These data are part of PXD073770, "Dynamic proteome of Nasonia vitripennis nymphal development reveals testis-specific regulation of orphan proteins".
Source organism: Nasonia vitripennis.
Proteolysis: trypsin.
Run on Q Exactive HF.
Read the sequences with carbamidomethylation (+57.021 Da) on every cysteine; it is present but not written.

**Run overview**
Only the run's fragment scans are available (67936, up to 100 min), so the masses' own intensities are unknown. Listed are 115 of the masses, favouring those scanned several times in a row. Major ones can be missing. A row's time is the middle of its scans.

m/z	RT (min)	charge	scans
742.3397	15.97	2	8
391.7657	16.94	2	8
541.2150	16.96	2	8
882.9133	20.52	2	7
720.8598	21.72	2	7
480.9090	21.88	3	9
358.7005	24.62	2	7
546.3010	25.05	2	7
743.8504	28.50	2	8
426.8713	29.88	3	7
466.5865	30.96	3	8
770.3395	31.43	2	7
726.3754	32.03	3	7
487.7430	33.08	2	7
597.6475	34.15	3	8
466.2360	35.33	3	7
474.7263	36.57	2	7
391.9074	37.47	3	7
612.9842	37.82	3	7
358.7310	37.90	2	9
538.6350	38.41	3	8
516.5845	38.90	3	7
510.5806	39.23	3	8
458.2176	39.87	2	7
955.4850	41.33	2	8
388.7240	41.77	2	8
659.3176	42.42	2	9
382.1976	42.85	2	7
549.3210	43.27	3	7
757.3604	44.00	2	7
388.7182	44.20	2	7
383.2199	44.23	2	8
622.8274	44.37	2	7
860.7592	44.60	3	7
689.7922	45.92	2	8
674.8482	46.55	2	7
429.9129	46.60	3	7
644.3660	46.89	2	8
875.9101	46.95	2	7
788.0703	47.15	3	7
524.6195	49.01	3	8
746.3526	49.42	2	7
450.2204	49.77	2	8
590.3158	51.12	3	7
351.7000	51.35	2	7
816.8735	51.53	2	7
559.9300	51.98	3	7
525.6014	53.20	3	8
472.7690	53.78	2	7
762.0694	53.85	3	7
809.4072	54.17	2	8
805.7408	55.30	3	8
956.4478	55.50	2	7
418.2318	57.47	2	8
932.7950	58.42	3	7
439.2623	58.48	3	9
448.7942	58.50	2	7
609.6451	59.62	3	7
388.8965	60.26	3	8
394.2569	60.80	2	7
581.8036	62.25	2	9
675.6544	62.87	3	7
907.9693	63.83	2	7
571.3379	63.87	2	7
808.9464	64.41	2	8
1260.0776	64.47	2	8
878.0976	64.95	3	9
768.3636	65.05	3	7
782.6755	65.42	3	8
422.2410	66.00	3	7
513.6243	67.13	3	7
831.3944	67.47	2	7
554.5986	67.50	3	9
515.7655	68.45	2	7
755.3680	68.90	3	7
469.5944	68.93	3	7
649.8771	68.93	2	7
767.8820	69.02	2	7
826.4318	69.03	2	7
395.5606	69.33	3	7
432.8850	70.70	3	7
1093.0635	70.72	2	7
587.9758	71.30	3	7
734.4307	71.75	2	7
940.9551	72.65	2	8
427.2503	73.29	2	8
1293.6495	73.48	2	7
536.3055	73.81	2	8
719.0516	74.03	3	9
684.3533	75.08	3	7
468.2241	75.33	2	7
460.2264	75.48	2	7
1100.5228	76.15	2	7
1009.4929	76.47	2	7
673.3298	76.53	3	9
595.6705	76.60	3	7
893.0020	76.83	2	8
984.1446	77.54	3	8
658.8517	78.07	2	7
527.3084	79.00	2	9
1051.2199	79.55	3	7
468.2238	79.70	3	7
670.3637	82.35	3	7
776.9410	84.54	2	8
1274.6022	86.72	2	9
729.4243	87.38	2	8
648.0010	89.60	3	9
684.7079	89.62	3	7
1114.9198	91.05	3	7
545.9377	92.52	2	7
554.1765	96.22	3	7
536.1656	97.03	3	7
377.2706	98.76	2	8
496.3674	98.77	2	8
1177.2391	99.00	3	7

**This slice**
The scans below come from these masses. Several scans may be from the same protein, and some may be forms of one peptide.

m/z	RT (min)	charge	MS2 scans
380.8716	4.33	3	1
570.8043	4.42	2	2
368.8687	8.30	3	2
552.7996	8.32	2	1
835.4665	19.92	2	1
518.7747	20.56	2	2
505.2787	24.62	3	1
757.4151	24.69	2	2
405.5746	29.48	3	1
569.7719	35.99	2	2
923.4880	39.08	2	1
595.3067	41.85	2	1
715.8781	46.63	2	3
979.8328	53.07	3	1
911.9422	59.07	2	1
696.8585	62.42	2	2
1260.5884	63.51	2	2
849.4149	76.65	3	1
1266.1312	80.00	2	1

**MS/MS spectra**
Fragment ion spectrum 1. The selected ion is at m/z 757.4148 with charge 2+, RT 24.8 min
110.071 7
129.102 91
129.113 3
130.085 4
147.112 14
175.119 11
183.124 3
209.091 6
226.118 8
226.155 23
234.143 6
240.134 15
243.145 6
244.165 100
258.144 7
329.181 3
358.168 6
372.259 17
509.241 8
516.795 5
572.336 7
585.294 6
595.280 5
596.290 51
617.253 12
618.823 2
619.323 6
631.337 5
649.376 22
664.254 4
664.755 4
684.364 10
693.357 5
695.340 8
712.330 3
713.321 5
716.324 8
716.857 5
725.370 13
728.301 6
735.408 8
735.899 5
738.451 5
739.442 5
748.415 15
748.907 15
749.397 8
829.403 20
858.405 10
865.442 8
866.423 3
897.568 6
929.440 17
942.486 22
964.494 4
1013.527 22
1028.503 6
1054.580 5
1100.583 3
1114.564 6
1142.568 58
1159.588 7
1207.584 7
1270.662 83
Candidate peptides:
1. TDREDVIIAEKPK - near certain, 99%
Protein: Titin (A0A7M7QQV0)
Annotation:
* 244.17 = y(2)
* 129.10 = y(1)-H2O
* 1270.66 = b(11)
* 1142.57 = b(10)
* 226.16 = y(2)-H2O
* 649.38 = y(11)++
* 942.49 = b(8)
* 1013.53 = b(9)
* 829.40 = b(7)
* 372.26 = y(3)
* 748.91 = precursor-NH3++
* 240.13 = internal EK-H2O
* 147.11 = y(1)
* 617.25 = b(5)
* 684.36 = b(12)++
* 716.32 = b(6)
* 572.34 = y(5)
* 258.14 = internal EK
* 897.57 = y(8)
* 130.09 = y(1)-NH3
* 129.11 = imm(R)
* 329.18 = internal AEK

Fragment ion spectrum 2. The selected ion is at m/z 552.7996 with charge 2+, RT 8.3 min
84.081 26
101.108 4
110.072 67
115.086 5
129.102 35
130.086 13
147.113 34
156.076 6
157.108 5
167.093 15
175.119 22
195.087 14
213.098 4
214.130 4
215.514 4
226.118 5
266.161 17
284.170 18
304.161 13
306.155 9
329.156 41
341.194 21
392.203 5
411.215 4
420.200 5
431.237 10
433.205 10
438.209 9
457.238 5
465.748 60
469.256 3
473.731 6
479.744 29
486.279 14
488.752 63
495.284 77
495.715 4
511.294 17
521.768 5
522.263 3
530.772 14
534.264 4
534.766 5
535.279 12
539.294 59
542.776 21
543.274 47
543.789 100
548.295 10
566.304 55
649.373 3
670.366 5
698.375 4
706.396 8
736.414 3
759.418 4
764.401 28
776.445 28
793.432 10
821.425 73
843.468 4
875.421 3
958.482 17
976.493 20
Candidate peptides:
1. DGRPIPQGHK - near certain, 99%
Protein: Titin (A0A7M7QQV0)
Annotation:
* 543.79 = precursor-H2O++
* 495.28 = y(9)++
* 821.43 = b(8)
* 110.07 = imm(H)
* 539.29 = b(5)
* 566.30 = y(5)
* 329.16 = b(3)
* 129.10 = y(1)-H2O
* 147.11 = y(1)
* 479.74 = b(9)++
* 776.45 = y(7)
* 764.40 = b(7)
* 84.08 = imm(K-NH3)
* 341.19 = y(3)
* 284.17 = y(2)
* 958.48 = b(9)
* 266.16 = y(2)-H2O
* 167.09 = internal GH-CO
* 195.09 = internal GH
* 130.09 = y(1)-NH3
* 793.43 = a(8)
* 420.20 = internal PQGH
* 226.12 = internal PQ
* 101.11 = imm(K)
* 411.22 = b(8)++
* 214.13 = internal GR
* 759.42 = y(7)-NH3
* 522.26 = b(5)-NH3
* 469.26 = y(4)

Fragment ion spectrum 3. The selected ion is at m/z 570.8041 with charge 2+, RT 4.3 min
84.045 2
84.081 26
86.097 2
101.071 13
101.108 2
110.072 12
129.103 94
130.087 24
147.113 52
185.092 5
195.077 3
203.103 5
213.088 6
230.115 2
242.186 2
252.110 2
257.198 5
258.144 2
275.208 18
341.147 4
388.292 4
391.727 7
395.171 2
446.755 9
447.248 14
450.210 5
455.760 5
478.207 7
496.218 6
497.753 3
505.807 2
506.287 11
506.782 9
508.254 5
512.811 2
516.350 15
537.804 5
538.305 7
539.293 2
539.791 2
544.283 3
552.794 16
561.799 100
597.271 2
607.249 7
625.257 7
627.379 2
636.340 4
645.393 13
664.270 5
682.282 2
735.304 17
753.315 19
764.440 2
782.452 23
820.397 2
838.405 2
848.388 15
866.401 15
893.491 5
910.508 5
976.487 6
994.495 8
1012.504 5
Candidate peptides:
1. ETQHEGALKK - near certain, 99%
Protein: Titin (A0A7M7QQV0)
Annotation:
* 561.80 = precursor-H2O++
* 129.10 = y(1)-H2O
* 147.11 = y(1)
* 84.08 = imm(K-NH3)
* 130.09 = y(1)-NH3
* 782.45 = y(7)
* 753.32 = b(7)
* 275.21 = y(2)
* 735.30 = b(7)-H2O
* 848.39 = b(8)-H2O
* 866.40 = b(8)
* 516.35 = y(5)
* 447.25 = y(8)-NH3++
* 645.39 = y(6)
* 101.07 = imm(Q)
* 110.07 = imm(H)
* 506.29 = y(9)++
* 446.76 = y(8)-H2O++
* 994.50 = b(9)
* 391.73 = y(7)++
* 625.26 = b(5)
* 478.21 = b(4)-H2O
* 607.25 = b(5)-H2O
* 496.22 = b(4)
* 976.49 = b(9)-H2O
* 213.09 = b(2)-H2O
* 910.51 = y(8)
* 664.27 = b(6)-H2O
* 893.49 = y(8)-NH3
* 455.76 = y(8)++
* 257.20 = y(2)-H2O
* 203.10 = a(2)
* 341.15 = b(3)-H2O
* 388.29 = y(3)
* 497.75 = b(9)++
* 84.05 = imm(E-H2O)
* 627.38 = y(6)-H2O
* 682.28 = b(6)
* 86.10 = imm(L/I)
* 838.41 = a(8)
* 101.11 = imm(K)
* 230.12 = internal TQ
* 242.19 = internal LK
* 764.44 = y(7)-H2O

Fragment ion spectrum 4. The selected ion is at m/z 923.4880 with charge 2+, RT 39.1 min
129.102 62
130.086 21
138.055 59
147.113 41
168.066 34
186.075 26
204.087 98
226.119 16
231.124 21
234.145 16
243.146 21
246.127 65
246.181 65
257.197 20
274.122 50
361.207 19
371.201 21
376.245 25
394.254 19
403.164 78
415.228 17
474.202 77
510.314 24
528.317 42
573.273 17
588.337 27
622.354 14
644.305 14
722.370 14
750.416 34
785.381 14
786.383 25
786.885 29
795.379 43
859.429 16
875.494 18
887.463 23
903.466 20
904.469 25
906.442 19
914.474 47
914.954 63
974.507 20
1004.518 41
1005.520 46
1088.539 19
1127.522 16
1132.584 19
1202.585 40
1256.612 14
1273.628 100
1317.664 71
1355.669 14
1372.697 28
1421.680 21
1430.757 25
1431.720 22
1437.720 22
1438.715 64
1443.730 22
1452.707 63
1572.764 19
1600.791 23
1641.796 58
Candidate peptides:
1. ATNKLGQEQSSINLDVK selected as M+1 - near certain, 98%
Protein: Titin (A0A7M7QQV0)
Annotation:
* 1317.66 = y(12)
* 246.18 = y(2)
* 129.10 = y(1)-H2O
* 914.47 = precursor-NH3++
* 528.32 = b(5)
* 147.11 = y(1)
* 588.34 = y(5)
* 1430.76 = y(13)
* 887.46 = y(16)++
* 130.09 = y(1)-NH3
* 1132.58 = y(10)
* 361.21 = y(3)
* 875.49 = y(8)
* 415.23 = b(4)
* 1127.52 = b(11)-NH3

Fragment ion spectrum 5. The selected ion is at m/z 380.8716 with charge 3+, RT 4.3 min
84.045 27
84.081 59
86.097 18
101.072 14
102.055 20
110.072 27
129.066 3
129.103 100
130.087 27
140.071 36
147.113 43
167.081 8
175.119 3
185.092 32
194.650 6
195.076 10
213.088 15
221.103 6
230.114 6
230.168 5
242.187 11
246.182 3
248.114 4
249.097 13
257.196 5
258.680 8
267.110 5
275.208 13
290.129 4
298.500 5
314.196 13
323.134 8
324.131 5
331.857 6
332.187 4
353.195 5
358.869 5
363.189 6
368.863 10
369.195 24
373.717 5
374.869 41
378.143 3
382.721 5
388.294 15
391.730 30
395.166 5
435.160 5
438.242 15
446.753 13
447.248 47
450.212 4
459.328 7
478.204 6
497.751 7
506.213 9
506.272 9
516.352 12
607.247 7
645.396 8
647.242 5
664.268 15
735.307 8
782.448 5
Same neutral mass as scan 3, in a different charge state and at about the same time. The peaks in common include scan 3's b(9)++, y(1), y(2), y(3), y(5), y(6), y(7) and y(7)++.
Candidate peptides:
1. ETQHEGALKK - near certain, 99%
Protein: Titin (A0A7M7QQV0)
Annotation:
* 129.10 = y(1)-H2O
* 84.08 = imm(K-NH3)
* 447.25 = y(8)-NH3++
* 147.11 = y(1)
* 374.87 = precursor-H2O+++
* 391.73 = y(7)++
* 84.05 = imm(E-H2O)
* 130.09 = y(1)-NH3
* 110.07 = imm(H)
* 102.06 = a(1)
* 86.10 = imm(L/I)
* 664.27 = b(6)-H2O
* 213.09 = b(2)-H2O
* 388.29 = y(3)
* 101.07 = imm(Q)
* 249.10 = internal HE-H2O
* 446.75 = y(8)-H2O++
* 275.21 = y(2)
* 314.20 = y(6)-H2O++
* 516.35 = y(5)
* 242.19 = internal LK
* 258.68 = y(5)++
* 735.31 = b(7)-H2O
* 645.40 = y(6)
* 607.25 = b(5)-H2O
* 497.75 = b(9)++
* 459.33 = y(4)
* 478.20 = b(4)-H2O
* 230.11 = internal TQ
* 194.65 = y(3)++
* 324.13 = internal HEG
* 257.20 = y(2)-H2O
* 395.17 = internal QHE
* 382.72 = y(7)-H2O++
* 782.45 = y(7)
* 267.11 = internal HE
* 230.17 = y(4)++
* 129.07 = internal GA

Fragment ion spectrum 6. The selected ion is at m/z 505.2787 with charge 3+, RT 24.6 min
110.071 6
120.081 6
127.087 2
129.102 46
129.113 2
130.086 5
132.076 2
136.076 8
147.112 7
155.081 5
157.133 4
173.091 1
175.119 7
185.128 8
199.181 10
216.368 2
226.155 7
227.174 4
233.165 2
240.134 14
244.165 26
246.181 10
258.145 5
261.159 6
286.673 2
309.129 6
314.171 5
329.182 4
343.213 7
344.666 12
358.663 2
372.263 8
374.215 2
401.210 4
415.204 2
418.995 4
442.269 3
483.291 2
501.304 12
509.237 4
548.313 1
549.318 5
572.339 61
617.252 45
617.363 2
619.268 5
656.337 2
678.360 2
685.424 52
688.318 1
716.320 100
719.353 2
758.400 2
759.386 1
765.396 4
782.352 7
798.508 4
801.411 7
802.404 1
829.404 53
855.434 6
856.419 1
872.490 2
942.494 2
Same neutral mass as scan 1, in a different charge state and at about the same time. Shared peaks include that scan's b(5), b(6), b(7), b(8), y(1), y(2), y(3) and y(5).
Candidate peptides:
1. TDREDVIIAEKPK - near certain, 99%
Protein: Titin (A0A7M7QQV0)
Annotation:
* 716.32 = b(6)
* 572.34 = y(5)
* 829.40 = b(7)
* 685.42 = y(6)
* 129.10 = y(1)-H2O
* 617.25 = b(5)
* 244.17 = y(2)
* 240.13 = internal EK-H2O
* 501.30 = y(4)
* 199.18 = internal II-CO
* 372.26 = y(3)
* 185.13 = internal IA
* 801.41 = a(7)
* 226.16 = y(2)-H2O
* 343.21 = y(6)++
* 147.11 = y(1)
* 309.13 = b(5)++
* 258.15 = internal EK
* 314.17 = internal IAE
* 130.09 = y(1)-NH3
* 798.51 = y(7)
* 157.13 = internal IA-CO
* 227.17 = internal II
* 329.18 = internal AEK
* 442.27 = internal IAEK
* 286.67 = y(5)++
* 942.49 = b(8)
* 483.29 = y(4)-H2O
* 129.11 = imm(R)
* 358.66 = b(6)++
* 415.20 = b(7)++

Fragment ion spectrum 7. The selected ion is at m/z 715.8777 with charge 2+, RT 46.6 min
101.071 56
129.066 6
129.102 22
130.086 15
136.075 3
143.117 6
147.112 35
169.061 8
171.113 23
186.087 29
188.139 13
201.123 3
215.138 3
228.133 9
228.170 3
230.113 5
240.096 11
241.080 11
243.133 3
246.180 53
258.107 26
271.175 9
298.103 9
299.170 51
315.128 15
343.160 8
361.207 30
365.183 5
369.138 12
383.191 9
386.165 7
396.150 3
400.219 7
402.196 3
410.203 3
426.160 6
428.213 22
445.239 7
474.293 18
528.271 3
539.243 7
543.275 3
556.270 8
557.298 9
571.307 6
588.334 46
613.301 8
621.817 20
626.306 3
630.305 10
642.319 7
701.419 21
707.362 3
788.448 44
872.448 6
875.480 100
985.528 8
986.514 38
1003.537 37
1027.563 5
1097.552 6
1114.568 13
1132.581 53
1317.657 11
Candidate peptides:
1. LGQEQSSINLDVK - near certain, 99%
Protein: Titin (A0A7M7QQV0)
Annotation:
* 875.48 = y(8)
* 101.07 = imm(Q)
* 1132.58 = y(10)
* 246.18 = y(2)
* 299.17 = b(3)
* 588.33 = y(5)
* 788.45 = y(7)
* 986.51 = y(9)-NH3
* 1003.54 = y(9)
* 147.11 = y(1)
* 361.21 = y(3)
* 186.09 = internal GQ
* 258.11 = internal QE
* 171.11 = b(2)
* 129.10 = y(1)-H2O
* 428.21 = b(4)
* 701.42 = y(6)
* 621.82 = y(11)-H2O++
* 474.29 = y(4)
* 130.09 = y(1)-NH3
* 315.13 = internal GQE
* 1114.57 = y(10)-H2O
* 1317.66 = y(12)
* 240.10 = internal QE-H2O
* 228.13 = internal IN
* 271.18 = a(3)
* 343.16 = internal NLD
* 985.53 = y(9)-H2O
* 556.27 = b(5)
* 539.24 = b(5)-NH3
* 386.17 = internal QEQ
* 400.22 = a(4)
* 571.31 = y(5)-NH3
* 143.12 = a(2)
* 230.11 = internal QE-CO
* 707.36 = precursor-NH3++
* 402.20 = internal SSIN
* 228.17 = y(2)-H2O
* 410.20 = b(4)-H2O
* 201.12 = internal SI

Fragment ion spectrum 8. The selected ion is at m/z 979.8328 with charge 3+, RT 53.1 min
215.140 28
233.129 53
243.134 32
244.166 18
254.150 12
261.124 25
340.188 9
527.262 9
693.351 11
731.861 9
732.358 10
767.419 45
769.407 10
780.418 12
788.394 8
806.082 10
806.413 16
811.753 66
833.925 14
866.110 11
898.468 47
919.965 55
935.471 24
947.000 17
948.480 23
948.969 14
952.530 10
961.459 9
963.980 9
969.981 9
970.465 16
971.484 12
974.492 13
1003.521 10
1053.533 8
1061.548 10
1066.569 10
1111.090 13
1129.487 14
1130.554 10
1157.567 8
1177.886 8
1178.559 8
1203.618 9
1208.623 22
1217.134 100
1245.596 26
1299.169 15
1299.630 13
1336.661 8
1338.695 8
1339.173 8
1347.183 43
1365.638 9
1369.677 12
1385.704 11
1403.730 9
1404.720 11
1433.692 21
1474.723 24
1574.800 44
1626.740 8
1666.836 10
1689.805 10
Candidate peptides:
1. IEPYPDTNLKVEWFHNGKPLSTGHR selected as M+2 - very likely, 90%
Protein: Titin (A0A7M7QQV0)
Annotation:
* 1217.13 = y(21)++
* 767.42 = y(7)
* 1347.18 = y(23)++
* 243.13 = b(2)
* 215.14 = a(2)
* 935.47 = b(15)++
* 1208.62 = y(21)-NH3++
* 947.00 = y(16)++
* 1111.09 = y(19)++
* 866.11 = y(22)+++
* 952.53 = y(9)
* 1003.52 = y(17)++
* 1066.57 = y(10)
* 340.19 = b(3)
* 1203.62 = y(11)
* 1338.70 = y(23)-NH3++

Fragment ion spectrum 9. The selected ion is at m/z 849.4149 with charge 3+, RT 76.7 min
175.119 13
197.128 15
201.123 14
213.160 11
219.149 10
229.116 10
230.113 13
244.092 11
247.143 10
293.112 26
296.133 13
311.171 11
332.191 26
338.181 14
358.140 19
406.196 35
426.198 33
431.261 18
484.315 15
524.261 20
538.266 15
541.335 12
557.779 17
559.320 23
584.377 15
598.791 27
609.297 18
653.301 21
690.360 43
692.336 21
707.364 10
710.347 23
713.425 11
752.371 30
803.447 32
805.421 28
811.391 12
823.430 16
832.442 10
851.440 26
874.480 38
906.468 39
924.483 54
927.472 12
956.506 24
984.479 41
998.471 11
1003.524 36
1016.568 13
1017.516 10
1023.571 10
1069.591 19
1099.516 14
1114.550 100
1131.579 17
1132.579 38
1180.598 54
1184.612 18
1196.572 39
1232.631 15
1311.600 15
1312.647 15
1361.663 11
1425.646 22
Candidate peptides:
1. SAHLEATLTPVNDPTM(ox)VVEWYR selected as M+1 - near certain, 98%
Protein: Titin (A0A7M7QQV0)
Annotation:
* 924.48 = b(9)
* 906.47 = b(9)-H2O
* 1196.57 = y(9)
* 1132.58 = y(9)-CH4SO
* 1003.52 = b(10)-H2O
* 426.20 = internal PVND
* 752.37 = y(5)
* 805.42 = b(8)-H2O
* 598.79 = y(9)++
* 851.44 = y(6)
* 710.35 = b(7)
* 1425.65 = y(11)
* 692.34 = b(7)-H2O
* 653.30 = y(4)
* 524.26 = y(3)
* 609.30 = b(6)
* 823.43 = b(8)
* 538.27 = b(5)
* 1311.60 = y(10)
* 338.18 = y(2)
* 1099.52 = y(8)
* 296.13 = b(3)
* 175.12 = y(1)
* 811.39 = y(13)++
* 311.17 = internal PVN
* 998.47 = y(7)

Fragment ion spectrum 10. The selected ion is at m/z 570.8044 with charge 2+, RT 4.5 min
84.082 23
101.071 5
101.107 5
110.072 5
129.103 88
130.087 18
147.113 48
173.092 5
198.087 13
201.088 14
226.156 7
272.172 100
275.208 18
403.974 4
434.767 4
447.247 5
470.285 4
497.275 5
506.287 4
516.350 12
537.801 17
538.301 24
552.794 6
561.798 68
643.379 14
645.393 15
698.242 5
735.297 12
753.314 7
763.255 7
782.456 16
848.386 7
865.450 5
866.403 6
The same precursor as scan 3 and at about the same time. The peaks in common include that scan's b(7), b(8), y(1), y(2), y(5), y(6), y(7) and y(9)++.
Candidate peptides:
1. ETQHEGALKK - near certain, 99%
Protein: Titin (A0A7M7QQV0)
Annotation:
* 129.10 = y(1)-H2O
* 561.80 = precursor-H2O++
* 147.11 = y(1)
* 84.08 = imm(K-NH3)
* 130.09 = y(1)-NH3
* 275.21 = y(2)
* 782.46 = y(7)
* 645.39 = y(6)
* 516.35 = y(5)
* 753.31 = b(7)
* 848.39 = b(8)-H2O
* 866.40 = b(8)
* 497.28 = y(9)-H2O++
* 447.25 = y(8)-NH3++
* 101.07 = imm(Q)
* 101.11 = imm(K)
* 110.07 = imm(H)
* 506.29 = y(9)++

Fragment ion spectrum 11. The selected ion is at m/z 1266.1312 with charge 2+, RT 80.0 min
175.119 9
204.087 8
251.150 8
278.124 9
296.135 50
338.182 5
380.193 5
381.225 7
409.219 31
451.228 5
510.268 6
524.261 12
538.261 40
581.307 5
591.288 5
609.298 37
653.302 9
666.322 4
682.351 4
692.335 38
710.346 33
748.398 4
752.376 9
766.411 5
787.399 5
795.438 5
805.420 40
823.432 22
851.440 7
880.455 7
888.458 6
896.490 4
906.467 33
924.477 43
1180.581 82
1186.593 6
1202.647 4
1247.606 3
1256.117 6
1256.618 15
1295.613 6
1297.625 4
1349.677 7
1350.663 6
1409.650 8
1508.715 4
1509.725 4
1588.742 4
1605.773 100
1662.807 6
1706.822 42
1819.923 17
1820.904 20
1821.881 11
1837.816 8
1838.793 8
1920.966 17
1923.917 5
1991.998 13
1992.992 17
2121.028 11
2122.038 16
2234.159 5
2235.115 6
Candidate peptides:
1. SAHLEATLTPVNDPTMVVEWYR selected as M+2 - near certain, 99%
Protein: Titin (A0A7M7QQV0)
Annotation:
* 1605.77 = y(13)
* 1180.58 = y(9)
* 296.14 = b(3)
* 924.48 = b(9)
* 1706.82 = y(14)
* 805.42 = b(8)-H2O
* 538.26 = b(5)
* 692.34 = b(7)-H2O
* 609.30 = b(6)
* 906.47 = b(9)-H2O
* 710.35 = b(7)
* 409.22 = b(4)
* 823.43 = b(8)
* 1992.99 = y(17) isotope
* 1920.97 = y(16)
* 2122.04 = y(18) isotope
* 1256.62 = precursor-NH3++
* 1992.00 = y(17)
* 524.26 = y(3)
* 2121.03 = y(18)
* 175.12 = y(1)
* 752.38 = y(5)
* 278.12 = b(3)-H2O
* 653.30 = y(4)
* 1409.65 = y(11)
* 251.15 = internal HL
* 1349.68 = b(13)
* 381.23 = a(4)
* 851.44 = y(6)
* 1295.61 = y(10)
* 510.27 = a(5)
* 1256.12 = precursor-H2O++
* 581.31 = a(6)
* 795.44 = a(8)
* 338.18 = y(2)
* 451.23 = internal AHLE
* 591.29 = b(6)-H2O
* 380.19 = internal HLE
* 1509.73 = y(12) isotope
* 682.35 = a(7)
* 1508.72 = y(12)
* 1588.74 = y(13)-NH3

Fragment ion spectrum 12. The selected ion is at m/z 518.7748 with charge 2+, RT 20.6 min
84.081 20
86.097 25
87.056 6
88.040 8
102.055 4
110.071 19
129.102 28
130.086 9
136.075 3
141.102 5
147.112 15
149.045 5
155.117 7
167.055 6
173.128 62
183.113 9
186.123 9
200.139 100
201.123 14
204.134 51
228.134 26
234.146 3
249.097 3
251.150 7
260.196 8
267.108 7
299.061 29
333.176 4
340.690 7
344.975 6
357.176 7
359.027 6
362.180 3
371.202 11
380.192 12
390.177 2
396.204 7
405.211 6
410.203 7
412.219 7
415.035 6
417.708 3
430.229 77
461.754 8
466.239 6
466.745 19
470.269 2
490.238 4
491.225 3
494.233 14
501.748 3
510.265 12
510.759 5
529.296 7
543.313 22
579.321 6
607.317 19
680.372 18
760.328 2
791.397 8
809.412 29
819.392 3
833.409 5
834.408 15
Candidate peptides:
1. NIEHLPEGK - near certain, 99%
Protein: Titin (A0A7M7QQV0)
Annotation:
* 200.14 = a(2)
* 430.23 = y(4)
* 204.13 = y(2)
* 809.41 = y(7)
* 129.10 = y(1)-H2O
* 228.13 = b(2)
* 86.10 = imm(L/I)
* 543.31 = y(5)
* 84.08 = imm(K-NH3)
* 110.07 = imm(H)
* 607.32 = b(5)
* 680.37 = y(6)
* 147.11 = y(1)
* 494.23 = b(4)
* 510.27 = precursor-NH3++
* 380.19 = internal IEH
* 130.09 = y(1)-NH3
* 186.12 = y(2)-H2O
* 461.75 = y(8)++
* 791.40 = y(7)-H2O
* 251.15 = internal HL
* 396.20 = y(7)-H2O++
* 340.69 = y(6)++
* 267.11 = internal EH
* 357.18 = b(3)
* 412.22 = y(4)-H2O
* 87.06 = a(1)
* 579.32 = a(5)
* 405.21 = y(7)++
* 466.24 = a(4)
* 833.41 = b(7)
* 102.06 = imm(E)
* 333.18 = y(3)
* 362.18 = internal IEH-H2O
* 249.10 = internal EH-H2O

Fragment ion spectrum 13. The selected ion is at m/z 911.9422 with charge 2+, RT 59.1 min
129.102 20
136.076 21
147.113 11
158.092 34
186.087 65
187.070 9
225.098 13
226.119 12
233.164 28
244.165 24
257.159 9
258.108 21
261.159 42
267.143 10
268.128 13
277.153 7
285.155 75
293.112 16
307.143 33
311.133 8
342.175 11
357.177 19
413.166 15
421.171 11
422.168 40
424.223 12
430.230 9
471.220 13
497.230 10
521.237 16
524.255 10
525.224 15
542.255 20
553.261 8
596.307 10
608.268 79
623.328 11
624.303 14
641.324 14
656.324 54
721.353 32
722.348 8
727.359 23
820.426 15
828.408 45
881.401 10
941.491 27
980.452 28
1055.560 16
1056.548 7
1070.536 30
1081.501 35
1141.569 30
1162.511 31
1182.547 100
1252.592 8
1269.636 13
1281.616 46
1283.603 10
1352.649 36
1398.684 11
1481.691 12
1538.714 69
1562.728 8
Candidate peptides:
1. NAVGEAVTTCVISVDCK - very likely, 90%
Protein: Titin (A0A7M7QQV0)
Annotation:
* 1182.55 = y(10)
* 608.27 = y(5)
* 285.16 = b(3)
* 1538.71 = y(14)
* 186.09 = b(2)
* 1281.62 = y(11)
* 422.17 = y(3)
* 1352.65 = y(12)
* 1081.50 = y(9)
* 158.09 = a(2)
* 307.14 = y(2)
* 721.35 = y(6)
* 980.45 = y(8)
* 258.11 = internal GEA
* 129.10 = y(1)-H2O
* 542.26 = b(6)
* 357.18 = internal AVGE
* 521.24 = y(4)
* 820.43 = y(7)
* 525.22 = b(6)-NH3
* 624.30 = b(7)-NH3
* 641.32 = b(7)
* 268.13 = b(3)-NH3
* 471.22 = b(5)
* 1481.69 = y(13)
* 147.11 = y(1)
* 342.18 = b(4)
* 267.14 = b(3)-H2O
* 187.07 = internal GE
* 257.16 = a(3)
Looks chimeric with: IFYEQAEITAPEGEPK, charge 2, m/z 911.45; its peaks: y(2) 244.17, b(2) 261.16, b(3) 424.22, y(4) 430.23, b(4) 553.26, y(6) 656.32, y(7) 727.36, y(8) 828.41, b(7) 881.40, y(9) 941.49, y(10) 1070.54, y(11) 1141.57, y(12) 1269.64

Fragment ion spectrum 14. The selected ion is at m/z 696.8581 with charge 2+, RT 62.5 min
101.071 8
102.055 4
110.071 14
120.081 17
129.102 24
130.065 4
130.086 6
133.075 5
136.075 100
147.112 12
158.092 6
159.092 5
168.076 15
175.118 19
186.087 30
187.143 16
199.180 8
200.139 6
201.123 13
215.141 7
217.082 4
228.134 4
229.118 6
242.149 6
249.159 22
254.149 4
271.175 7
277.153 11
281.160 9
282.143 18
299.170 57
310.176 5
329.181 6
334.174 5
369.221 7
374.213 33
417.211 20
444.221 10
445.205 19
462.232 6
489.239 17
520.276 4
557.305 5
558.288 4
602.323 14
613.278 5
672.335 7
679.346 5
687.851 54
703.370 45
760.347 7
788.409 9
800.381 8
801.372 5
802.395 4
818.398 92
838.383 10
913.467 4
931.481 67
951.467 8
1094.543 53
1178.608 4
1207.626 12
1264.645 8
Candidate peptides:
1. QGLYLDTLDAQR - near certain, 99%
Protein: Titin (A0A7M7QQV0)
Annotation:
* 136.08 = imm(Y)
* 818.40 = y(7)
* 931.48 = y(8)
* 299.17 = b(3)
* 687.85 = precursor-H2O++
* 1094.54 = y(9)
* 703.37 = y(6)
* 374.21 = y(3)
* 186.09 = b(2)
* 249.16 = internal LY-CO
* 175.12 = y(1)
* 445.21 = b(4)-NH3
* 282.14 = b(3)-NH3
* 489.24 = y(4)
* 168.08 = b(2)-H2O
* 602.32 = y(5)
* 201.12 = internal LD-CO
* 1207.63 = y(10)
* 277.15 = internal LY
* 444.22 = b(4)-H2O
* 281.16 = b(3)-H2O
* 101.07 = a(1)
* 800.38 = y(7)-H2O
* 1264.65 = y(11)
* 271.18 = a(3)
* 672.34 = b(6)-H2O
* 158.09 = a(2)
* 229.12 = internal LD
* 462.23 = b(4)
* 801.37 = y(7)-NH3
* 334.17 = internal GLY
* 557.31 = b(5)-H2O
* 558.29 = b(5)-NH3
* 913.47 = y(8)-H2O
* 217.08 = internal DT

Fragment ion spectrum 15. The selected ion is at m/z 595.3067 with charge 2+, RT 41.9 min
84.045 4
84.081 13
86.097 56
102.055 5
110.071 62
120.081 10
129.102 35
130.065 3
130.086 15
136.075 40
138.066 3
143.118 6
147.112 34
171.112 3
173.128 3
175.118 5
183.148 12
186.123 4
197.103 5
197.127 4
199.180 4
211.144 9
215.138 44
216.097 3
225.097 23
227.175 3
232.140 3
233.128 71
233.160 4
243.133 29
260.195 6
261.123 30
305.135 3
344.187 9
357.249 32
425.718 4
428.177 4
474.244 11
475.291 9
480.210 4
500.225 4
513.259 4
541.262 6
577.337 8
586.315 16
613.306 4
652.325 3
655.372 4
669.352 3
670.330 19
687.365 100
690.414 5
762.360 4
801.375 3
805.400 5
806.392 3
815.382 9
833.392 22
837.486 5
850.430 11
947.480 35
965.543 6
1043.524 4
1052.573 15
Candidate peptides:
1. IEPYPDTNLK - near certain, 99%
Protein: Titin (A0A7M7QQV0)
Annotation:
* 687.37 = y(6)
* 233.13 = internal PY-CO
* 86.10 = imm(L/I)
* 215.14 = a(2)
* 136.08 = imm(Y)
* 129.10 = y(1)-H2O
* 947.48 = y(8)
* 147.11 = y(1)
* 261.12 = internal PY
* 243.13 = b(2)
* 833.39 = y(7)-NH3
* 130.09 = y(1)-NH3
* 84.08 = imm(K-NH3)
* 474.24 = y(8)++
* 850.43 = y(7)
* 344.19 = y(6)++
* 475.29 = y(4)
* 260.20 = y(2)
* 541.26 = internal PDTNL
* 102.06 = imm(E)
* 428.18 = internal PDTN
* 84.05 = imm(E-H2O)
* 425.72 = y(7)++
* 669.35 = y(6)-H2O
* 216.10 = internal TN
Looks chimeric with: HSQFIGYPIK, charge 2, m/z 595.32; its peaks: b(2) 225.10, y(3) 357.25, b(4) 500.23, b(5) 613.31, b(6) 670.33, y(6) 690.41, y(7) 837.49, y(8) 965.54, b(9) 1043.52, y(9) 1052.57

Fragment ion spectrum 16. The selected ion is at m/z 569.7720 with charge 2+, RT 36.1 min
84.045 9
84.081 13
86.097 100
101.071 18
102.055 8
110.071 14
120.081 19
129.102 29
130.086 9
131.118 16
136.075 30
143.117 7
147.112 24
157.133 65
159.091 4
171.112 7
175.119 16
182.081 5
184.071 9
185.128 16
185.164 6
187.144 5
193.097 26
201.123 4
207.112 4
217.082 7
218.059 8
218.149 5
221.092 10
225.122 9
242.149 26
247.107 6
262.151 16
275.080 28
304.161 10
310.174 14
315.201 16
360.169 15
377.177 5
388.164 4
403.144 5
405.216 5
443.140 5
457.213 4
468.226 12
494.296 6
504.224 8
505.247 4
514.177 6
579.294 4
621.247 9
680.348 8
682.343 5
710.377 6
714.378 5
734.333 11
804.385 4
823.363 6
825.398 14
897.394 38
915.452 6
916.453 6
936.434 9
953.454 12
Candidate peptides:
1. IQYLEDDSR - near certain, 99%
Protein: Titin (A0A7M7QQV0)
Annotation:
* 86.10 = imm(L/I)
* 897.39 = y(7)
* 136.08 = imm(Y)
* 242.15 = b(2)
* 101.07 = imm(Q)
* 262.15 = y(2)
* 175.12 = y(1)
* 734.33 = y(6)
* 84.05 = imm(E-H2O)
* 225.12 = b(2)-NH3
* 621.25 = y(5)
* 102.06 = imm(E)
* 504.22 = y(8)-H2O++
* 405.22 = b(3)
* 377.18 = y(3)

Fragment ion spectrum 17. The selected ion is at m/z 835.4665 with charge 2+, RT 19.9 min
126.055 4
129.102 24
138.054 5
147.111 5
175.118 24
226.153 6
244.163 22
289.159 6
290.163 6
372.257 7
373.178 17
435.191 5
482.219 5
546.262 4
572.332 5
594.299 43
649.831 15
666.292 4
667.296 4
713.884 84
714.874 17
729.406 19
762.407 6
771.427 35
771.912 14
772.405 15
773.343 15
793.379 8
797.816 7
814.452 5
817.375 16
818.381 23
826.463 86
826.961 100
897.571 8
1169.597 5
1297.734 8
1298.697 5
Compared with scan 1, the neutral mass is about 156.10 Da heavier. Shared peaks include scan 1's y(1), y(2), y(3), y(5) and y(8). Moved by the same mass, divided by the ion's charge: that scan's b(5) to 773.34 (b(6) here), b(12)++ to 762.41 (b(13)++ here).
Candidate peptides:
1. RTDREDVIIAEKPK - very likely, 90%
Protein: Titin (A0A7M7QQV0)
Annotation:
* 826.96 = precursor-H2O++ isotope
* 826.46 = precursor-H2O++
* 713.88 = b(12)++
* 129.10 = y(1)-H2O
* 244.16 = y(2)
* 373.18 = b(3)
* 649.83 = b(11)++
* 773.34 = b(6)
* 897.57 = y(8)
* 1297.73 = y(11)
* 372.26 = y(3)
* 762.41 = b(13)++
* 226.15 = y(2)-H2O
* 572.33 = y(5)
* 147.11 = y(1)

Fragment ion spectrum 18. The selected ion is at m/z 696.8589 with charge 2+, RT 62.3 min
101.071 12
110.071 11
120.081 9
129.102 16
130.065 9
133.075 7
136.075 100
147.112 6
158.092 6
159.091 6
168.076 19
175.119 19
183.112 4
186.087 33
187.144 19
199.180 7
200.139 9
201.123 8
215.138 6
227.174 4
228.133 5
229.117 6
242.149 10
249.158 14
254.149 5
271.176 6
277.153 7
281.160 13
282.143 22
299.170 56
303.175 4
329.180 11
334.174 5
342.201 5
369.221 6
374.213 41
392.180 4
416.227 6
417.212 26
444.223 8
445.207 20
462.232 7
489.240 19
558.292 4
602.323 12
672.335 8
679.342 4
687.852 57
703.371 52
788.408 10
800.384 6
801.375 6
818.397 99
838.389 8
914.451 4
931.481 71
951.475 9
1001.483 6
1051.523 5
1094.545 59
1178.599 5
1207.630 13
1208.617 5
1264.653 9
Same precursor as scan 14 and at about the same time. Recurring here: that scan's y(4), y(5), y(6), y(7), y(8), y(9), y(10) and y(11).
Candidate peptides:
1. QGLYLDTLDAQR - near certain, 99%
Protein: Titin (A0A7M7QQV0)
Annotation:
* 136.08 = imm(Y)
* 818.40 = y(7)
* 931.48 = y(8)
* 1094.55 = y(9)
* 687.85 = precursor-H2O++
* 299.17 = b(3)
* 703.37 = y(6)
* 374.21 = y(3)
* 186.09 = b(2)
* 282.14 = b(3)-NH3
* 445.21 = b(4)-NH3
* 168.08 = b(2)-H2O
* 175.12 = y(1)
* 187.14 = internal TL-CO
* 489.24 = y(4)
* 249.16 = internal LY-CO
* 1207.63 = y(10)
* 281.16 = b(3)-H2O
* 602.32 = y(5)
* 101.07 = a(1)
* 1264.65 = y(11)
* 444.22 = b(4)-H2O
* 201.12 = internal LD-CO
* 672.34 = b(6)-H2O
* 277.15 = internal LY
* 462.23 = b(4)
* 229.12 = internal LD
* 1001.48 = b(9)-H2O
* 801.38 = y(7)-NH3
* 158.09 = a(2)
* 271.18 = a(3)
* 800.38 = y(7)-H2O
* 215.14 = internal TL
* 334.17 = internal GLY
* 303.18 = y(2)
* 392.18 = internal YLD
* 558.29 = b(5)-NH3
* 914.45 = y(8)-NH3

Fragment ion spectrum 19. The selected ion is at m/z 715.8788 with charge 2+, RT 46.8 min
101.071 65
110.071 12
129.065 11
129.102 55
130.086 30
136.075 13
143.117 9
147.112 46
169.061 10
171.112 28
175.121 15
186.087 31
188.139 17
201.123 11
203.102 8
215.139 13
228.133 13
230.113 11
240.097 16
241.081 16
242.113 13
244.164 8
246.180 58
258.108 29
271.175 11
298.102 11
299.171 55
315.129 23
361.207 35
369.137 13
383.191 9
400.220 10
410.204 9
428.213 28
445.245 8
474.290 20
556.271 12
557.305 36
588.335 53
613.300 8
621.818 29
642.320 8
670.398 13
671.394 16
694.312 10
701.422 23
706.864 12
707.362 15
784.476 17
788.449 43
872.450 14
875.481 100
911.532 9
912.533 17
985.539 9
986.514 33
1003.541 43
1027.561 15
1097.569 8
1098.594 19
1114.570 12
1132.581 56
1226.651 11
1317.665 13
The same precursor as scan 7 and at about the same time. Recurring here: that scan's y(4), y(5), y(6), y(7), y(8), y(9), y(10) and y(12).
Candidate peptides:
1. LGQEQSSINLDVK - near certain, 99%
Protein: Titin (A0A7M7QQV0)
Annotation:
* 875.48 = y(8)
* 101.07 = imm(Q)
* 246.18 = y(2)
* 1132.58 = y(10)
* 129.10 = y(1)-H2O
* 299.17 = b(3)
* 588.34 = y(5)
* 147.11 = y(1)
* 1003.54 = y(9)
* 788.45 = y(7)
* 361.21 = y(3)
* 986.51 = y(9)-NH3
* 186.09 = internal GQ
* 130.09 = y(1)-NH3
* 258.11 = internal QE
* 621.82 = y(11)-H2O++
* 428.21 = b(4)
* 171.11 = b(2)
* 315.13 = internal GQE
* 701.42 = y(6)
* 474.29 = y(4)
* 240.10 = internal QE-H2O
* 707.36 = precursor-NH3++
* 1317.67 = y(12)
* 228.13 = internal IN
* 706.86 = precursor-H2O++
* 556.27 = b(5)
* 1114.57 = y(10)-H2O
* 271.18 = a(3)
* 230.11 = internal QE-CO
* 201.12 = internal SI
* 400.22 = a(4)
* 143.12 = a(2)
* 410.20 = b(4)-H2O

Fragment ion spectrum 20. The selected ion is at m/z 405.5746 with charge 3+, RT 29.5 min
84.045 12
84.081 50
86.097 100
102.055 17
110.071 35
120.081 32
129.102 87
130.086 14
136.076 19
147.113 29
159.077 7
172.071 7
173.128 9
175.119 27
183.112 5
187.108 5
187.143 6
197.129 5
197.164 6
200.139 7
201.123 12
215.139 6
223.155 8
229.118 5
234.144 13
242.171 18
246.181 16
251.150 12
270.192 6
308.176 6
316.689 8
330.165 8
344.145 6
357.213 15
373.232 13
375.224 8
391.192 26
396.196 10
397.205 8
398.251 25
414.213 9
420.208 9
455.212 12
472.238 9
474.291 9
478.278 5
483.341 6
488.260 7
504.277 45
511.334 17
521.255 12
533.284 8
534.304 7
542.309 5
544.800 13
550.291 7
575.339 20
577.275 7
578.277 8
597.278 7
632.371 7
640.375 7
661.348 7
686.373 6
Candidate peptides:
1. IRQLETVEVK - near certain, 99%
Protein: Titin (A0A7M7QQV0)
Annotation:
* 86.10 = imm(L/I)
* 129.10 = y(1)-H2O
* 84.08 = imm(K-NH3)
* 147.11 = y(1)
* 398.25 = b(3)
* 575.34 = y(5)
* 511.33 = b(4)
* 102.06 = imm(E)
* 246.18 = y(2)
* 357.21 = y(3)-H2O
* 130.09 = y(1)-NH3
* 84.05 = imm(E-H2O)
* 474.29 = y(4)
* 330.17 = internal ETV
* 375.22 = y(3)
* 640.38 = b(5)
* 686.37 = y(6)-H2O
* 270.19 = b(2)
* 483.34 = a(4)
* 542.31 = y(9)-H2O++
Looks chimeric with: KLDDLKITDR, charge 3, m/z 406.23; its peaks: y(1) 175.12, y(3) 391.19, b(4) 472.24, y(4) 504.28, y(5) 632.37

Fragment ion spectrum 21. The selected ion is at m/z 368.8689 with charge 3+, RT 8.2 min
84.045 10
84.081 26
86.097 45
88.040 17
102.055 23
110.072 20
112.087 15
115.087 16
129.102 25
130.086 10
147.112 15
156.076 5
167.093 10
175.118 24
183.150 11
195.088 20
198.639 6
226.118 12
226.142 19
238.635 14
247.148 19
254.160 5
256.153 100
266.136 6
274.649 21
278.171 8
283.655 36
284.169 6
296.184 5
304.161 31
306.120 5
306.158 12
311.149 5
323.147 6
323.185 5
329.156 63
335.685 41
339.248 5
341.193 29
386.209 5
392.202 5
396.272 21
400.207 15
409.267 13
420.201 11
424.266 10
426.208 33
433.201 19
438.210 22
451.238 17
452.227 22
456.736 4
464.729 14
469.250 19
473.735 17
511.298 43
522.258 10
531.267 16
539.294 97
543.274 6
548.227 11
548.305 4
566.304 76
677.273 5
Same neutral mass as scan 2, in a different charge state and at about the same time. The peaks in common include that scan's b(3), b(5), y(1), y(2), y(3), y(4) and y(5).
Candidate peptides:
1. DGRPIPQGHK - near certain, 99%
Protein: Titin (A0A7M7QQV0)
Annotation:
* 539.29 = b(5)
* 566.30 = y(5)
* 329.16 = b(3)
* 86.10 = imm(L/I)
* 511.30 = a(5)
* 283.66 = y(5)++
* 426.21 = b(4)
* 341.19 = y(3)
* 84.08 = imm(K-NH3)
* 129.10 = y(1)-H2O
* 452.23 = y(4)-NH3
* 195.09 = internal GH
* 110.07 = imm(H)
* 469.25 = y(4)
* 451.24 = y(4)-H2O
* 88.04 = a(1)
* 147.11 = y(1)
* 112.09 = imm(R-NH3)
* 226.12 = internal PQ
* 420.20 = internal PQGH
* 84.05 = imm(Q-NH3)
* 130.09 = y(1)-NH3
* 424.27 = internal GRPI
* 167.09 = internal GH-CO
* 323.15 = internal QGH
* 284.17 = y(2)
* 311.15 = b(3)-H2O
* 156.08 = b(3)-H2O++
* 254.16 = internal RP

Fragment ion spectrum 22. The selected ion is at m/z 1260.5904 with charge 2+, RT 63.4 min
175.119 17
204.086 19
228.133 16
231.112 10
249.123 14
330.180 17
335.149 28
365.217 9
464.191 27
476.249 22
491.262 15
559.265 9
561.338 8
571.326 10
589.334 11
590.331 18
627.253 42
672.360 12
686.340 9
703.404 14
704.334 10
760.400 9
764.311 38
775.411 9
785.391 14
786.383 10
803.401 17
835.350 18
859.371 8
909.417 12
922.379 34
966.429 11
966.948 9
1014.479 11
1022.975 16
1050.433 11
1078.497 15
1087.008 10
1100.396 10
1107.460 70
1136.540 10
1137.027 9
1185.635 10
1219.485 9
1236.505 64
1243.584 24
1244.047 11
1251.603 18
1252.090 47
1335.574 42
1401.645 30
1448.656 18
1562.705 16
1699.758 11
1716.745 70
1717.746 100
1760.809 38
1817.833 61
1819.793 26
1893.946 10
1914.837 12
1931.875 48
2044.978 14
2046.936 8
Candidate peptides:
1. FTVQLNGPTNLVEGQSAHYECR - very likely, 90%
Protein: Titin (A0A7M7QQV0)
Annotation:
* 1107.46 = y(9)
* 1236.51 = y(10)
* 1817.83 = y(16)
* 1931.88 = y(17)
* 1252.09 = precursor-NH3++
* 627.25 = y(4)
* 1335.57 = y(11)
* 764.31 = y(5)
* 1760.81 = y(15)
* 922.38 = y(7)
* 335.15 = y(2)
* 464.19 = y(3)
* 476.25 = b(4)
* 835.35 = y(6)
* 1448.66 = y(12)
* 1251.60 = precursor-H2O++
* 175.12 = y(1)
* 330.18 = b(3)-H2O
* 228.13 = internal VQ
* 1562.71 = y(13)
* 1022.98 = y(18)++
* 1078.50 = y(19)-NH3++
* 249.12 = b(2)
* 1914.84 = y(17)-NH3
* 909.42 = y(16)++
* 589.33 = b(5)
* 1050.43 = y(8)
* 1014.48 = y(18)-NH3++
* 966.43 = y(17)++
* 231.11 = b(2)-H2O
* 1185.64 = b(11)
* 1136.54 = y(20)++
* 571.33 = b(5)-H2O
* 1087.01 = y(19)++
* 1893.95 = b(18)
* 1219.49 = y(10)-NH3
* 760.40 = b(7)
* 686.34 = b(6)-NH3
* 561.34 = a(5)

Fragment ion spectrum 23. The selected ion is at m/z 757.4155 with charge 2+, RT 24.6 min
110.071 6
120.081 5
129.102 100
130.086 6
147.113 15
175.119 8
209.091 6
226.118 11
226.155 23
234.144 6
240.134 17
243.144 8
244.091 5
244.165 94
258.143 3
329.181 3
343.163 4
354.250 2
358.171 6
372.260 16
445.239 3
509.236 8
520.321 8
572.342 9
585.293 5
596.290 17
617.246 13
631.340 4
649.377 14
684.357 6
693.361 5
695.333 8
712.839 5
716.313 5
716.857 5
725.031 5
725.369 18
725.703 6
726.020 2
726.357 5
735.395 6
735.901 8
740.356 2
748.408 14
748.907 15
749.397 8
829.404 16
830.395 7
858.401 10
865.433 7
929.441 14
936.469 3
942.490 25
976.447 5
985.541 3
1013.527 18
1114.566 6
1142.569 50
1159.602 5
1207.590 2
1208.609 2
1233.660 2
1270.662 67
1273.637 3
The same precursor as scan 1 and at about the same time. Recurring here: that scan's b(10), b(11), b(12)++, y(1), y(2), y(3), y(5) and y(11)++.
Candidate peptides:
1. TDREDVIIAEKPK - near certain, 99%
Protein: Titin (A0A7M7QQV0)
Annotation:
* 129.10 = y(1)-H2O
* 244.17 = y(2)
* 1270.66 = b(11)
* 1142.57 = b(10)
* 942.49 = b(8)
* 226.16 = y(2)-H2O
* 1013.53 = b(9)
* 240.13 = internal EK-H2O
* 372.26 = y(3)
* 829.40 = b(7)
* 147.11 = y(1)
* 748.91 = precursor-NH3++
* 649.38 = y(11)++
* 748.41 = precursor-H2O++
* 617.25 = b(5)
* 572.34 = y(5)
* 684.36 = b(12)++
* 130.09 = y(1)-NH3
* 1114.57 = a(10)
* 716.31 = b(6)
* 258.14 = internal EK
* 329.18 = internal AEK
* 354.25 = y(3)-H2O

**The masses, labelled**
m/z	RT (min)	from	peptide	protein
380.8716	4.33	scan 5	ETQHEGALKK	Titin (A0A7M7QQV0)
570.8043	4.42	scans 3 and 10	ETQHEGALKK	Titin (A0A7M7QQV0)
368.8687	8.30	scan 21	DGRPIPQGHK	Titin (A0A7M7QQV0)
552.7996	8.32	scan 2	DGRPIPQGHK	Titin (A0A7M7QQV0)
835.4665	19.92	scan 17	RTDREDVIIAEKPK	Titin (A0A7M7QQV0)
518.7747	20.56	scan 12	NIEHLPEGK	Titin (A0A7M7QQV0)
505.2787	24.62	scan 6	TDREDVIIAEKPK	Titin (A0A7M7QQV0)
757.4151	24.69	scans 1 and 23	TDREDVIIAEKPK	Titin (A0A7M7QQV0)
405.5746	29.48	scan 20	IRQLETVEVK	Titin (A0A7M7QQV0)
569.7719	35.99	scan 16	IQYLEDDSR	Titin (A0A7M7QQV0)
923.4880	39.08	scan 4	ATNKLGQEQSSINLDVK selected as M+1	Titin (A0A7M7QQV0)
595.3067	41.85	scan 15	IEPYPDTNLK	Titin (A0A7M7QQV0)
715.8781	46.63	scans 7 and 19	LGQEQSSINLDVK	Titin (A0A7M7QQV0)
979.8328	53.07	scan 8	IEPYPDTNLKVEWFHNGKPLSTGHR selected as M+2	Titin (A0A7M7QQV0)
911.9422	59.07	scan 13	NAVGEAVTTCVISVDCK	Titin (A0A7M7QQV0)
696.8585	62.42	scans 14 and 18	QGLYLDTLDAQR	Titin (A0A7M7QQV0)
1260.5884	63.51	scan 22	FTVQLNGPTNLVEGQSAHYECR	Titin (A0A7M7QQV0)
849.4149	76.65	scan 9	SAHLEATLTPVNDPTM(ox)VVEWYR selected as M+1	Titin (A0A7M7QQV0)
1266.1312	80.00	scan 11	SAHLEATLTPVNDPTMVVEWYR selected as M+2	Titin (A0A7M7QQV0)

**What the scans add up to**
- Scans 1, 2, 3, 4, 5, 6, 7, 8, 9, 10, 11, 12, 13, 14, 15, 16, 17, 18, 19, 20, 21, 22 and 23: 15 peptides of Titin (A0A7M7QQV0). These scans cover residues 1816-1862, 1891-1907, 1915-1933, 1936-1949, 1956-1996, 2027-2055 and 2059-2068 of its 20151 residues.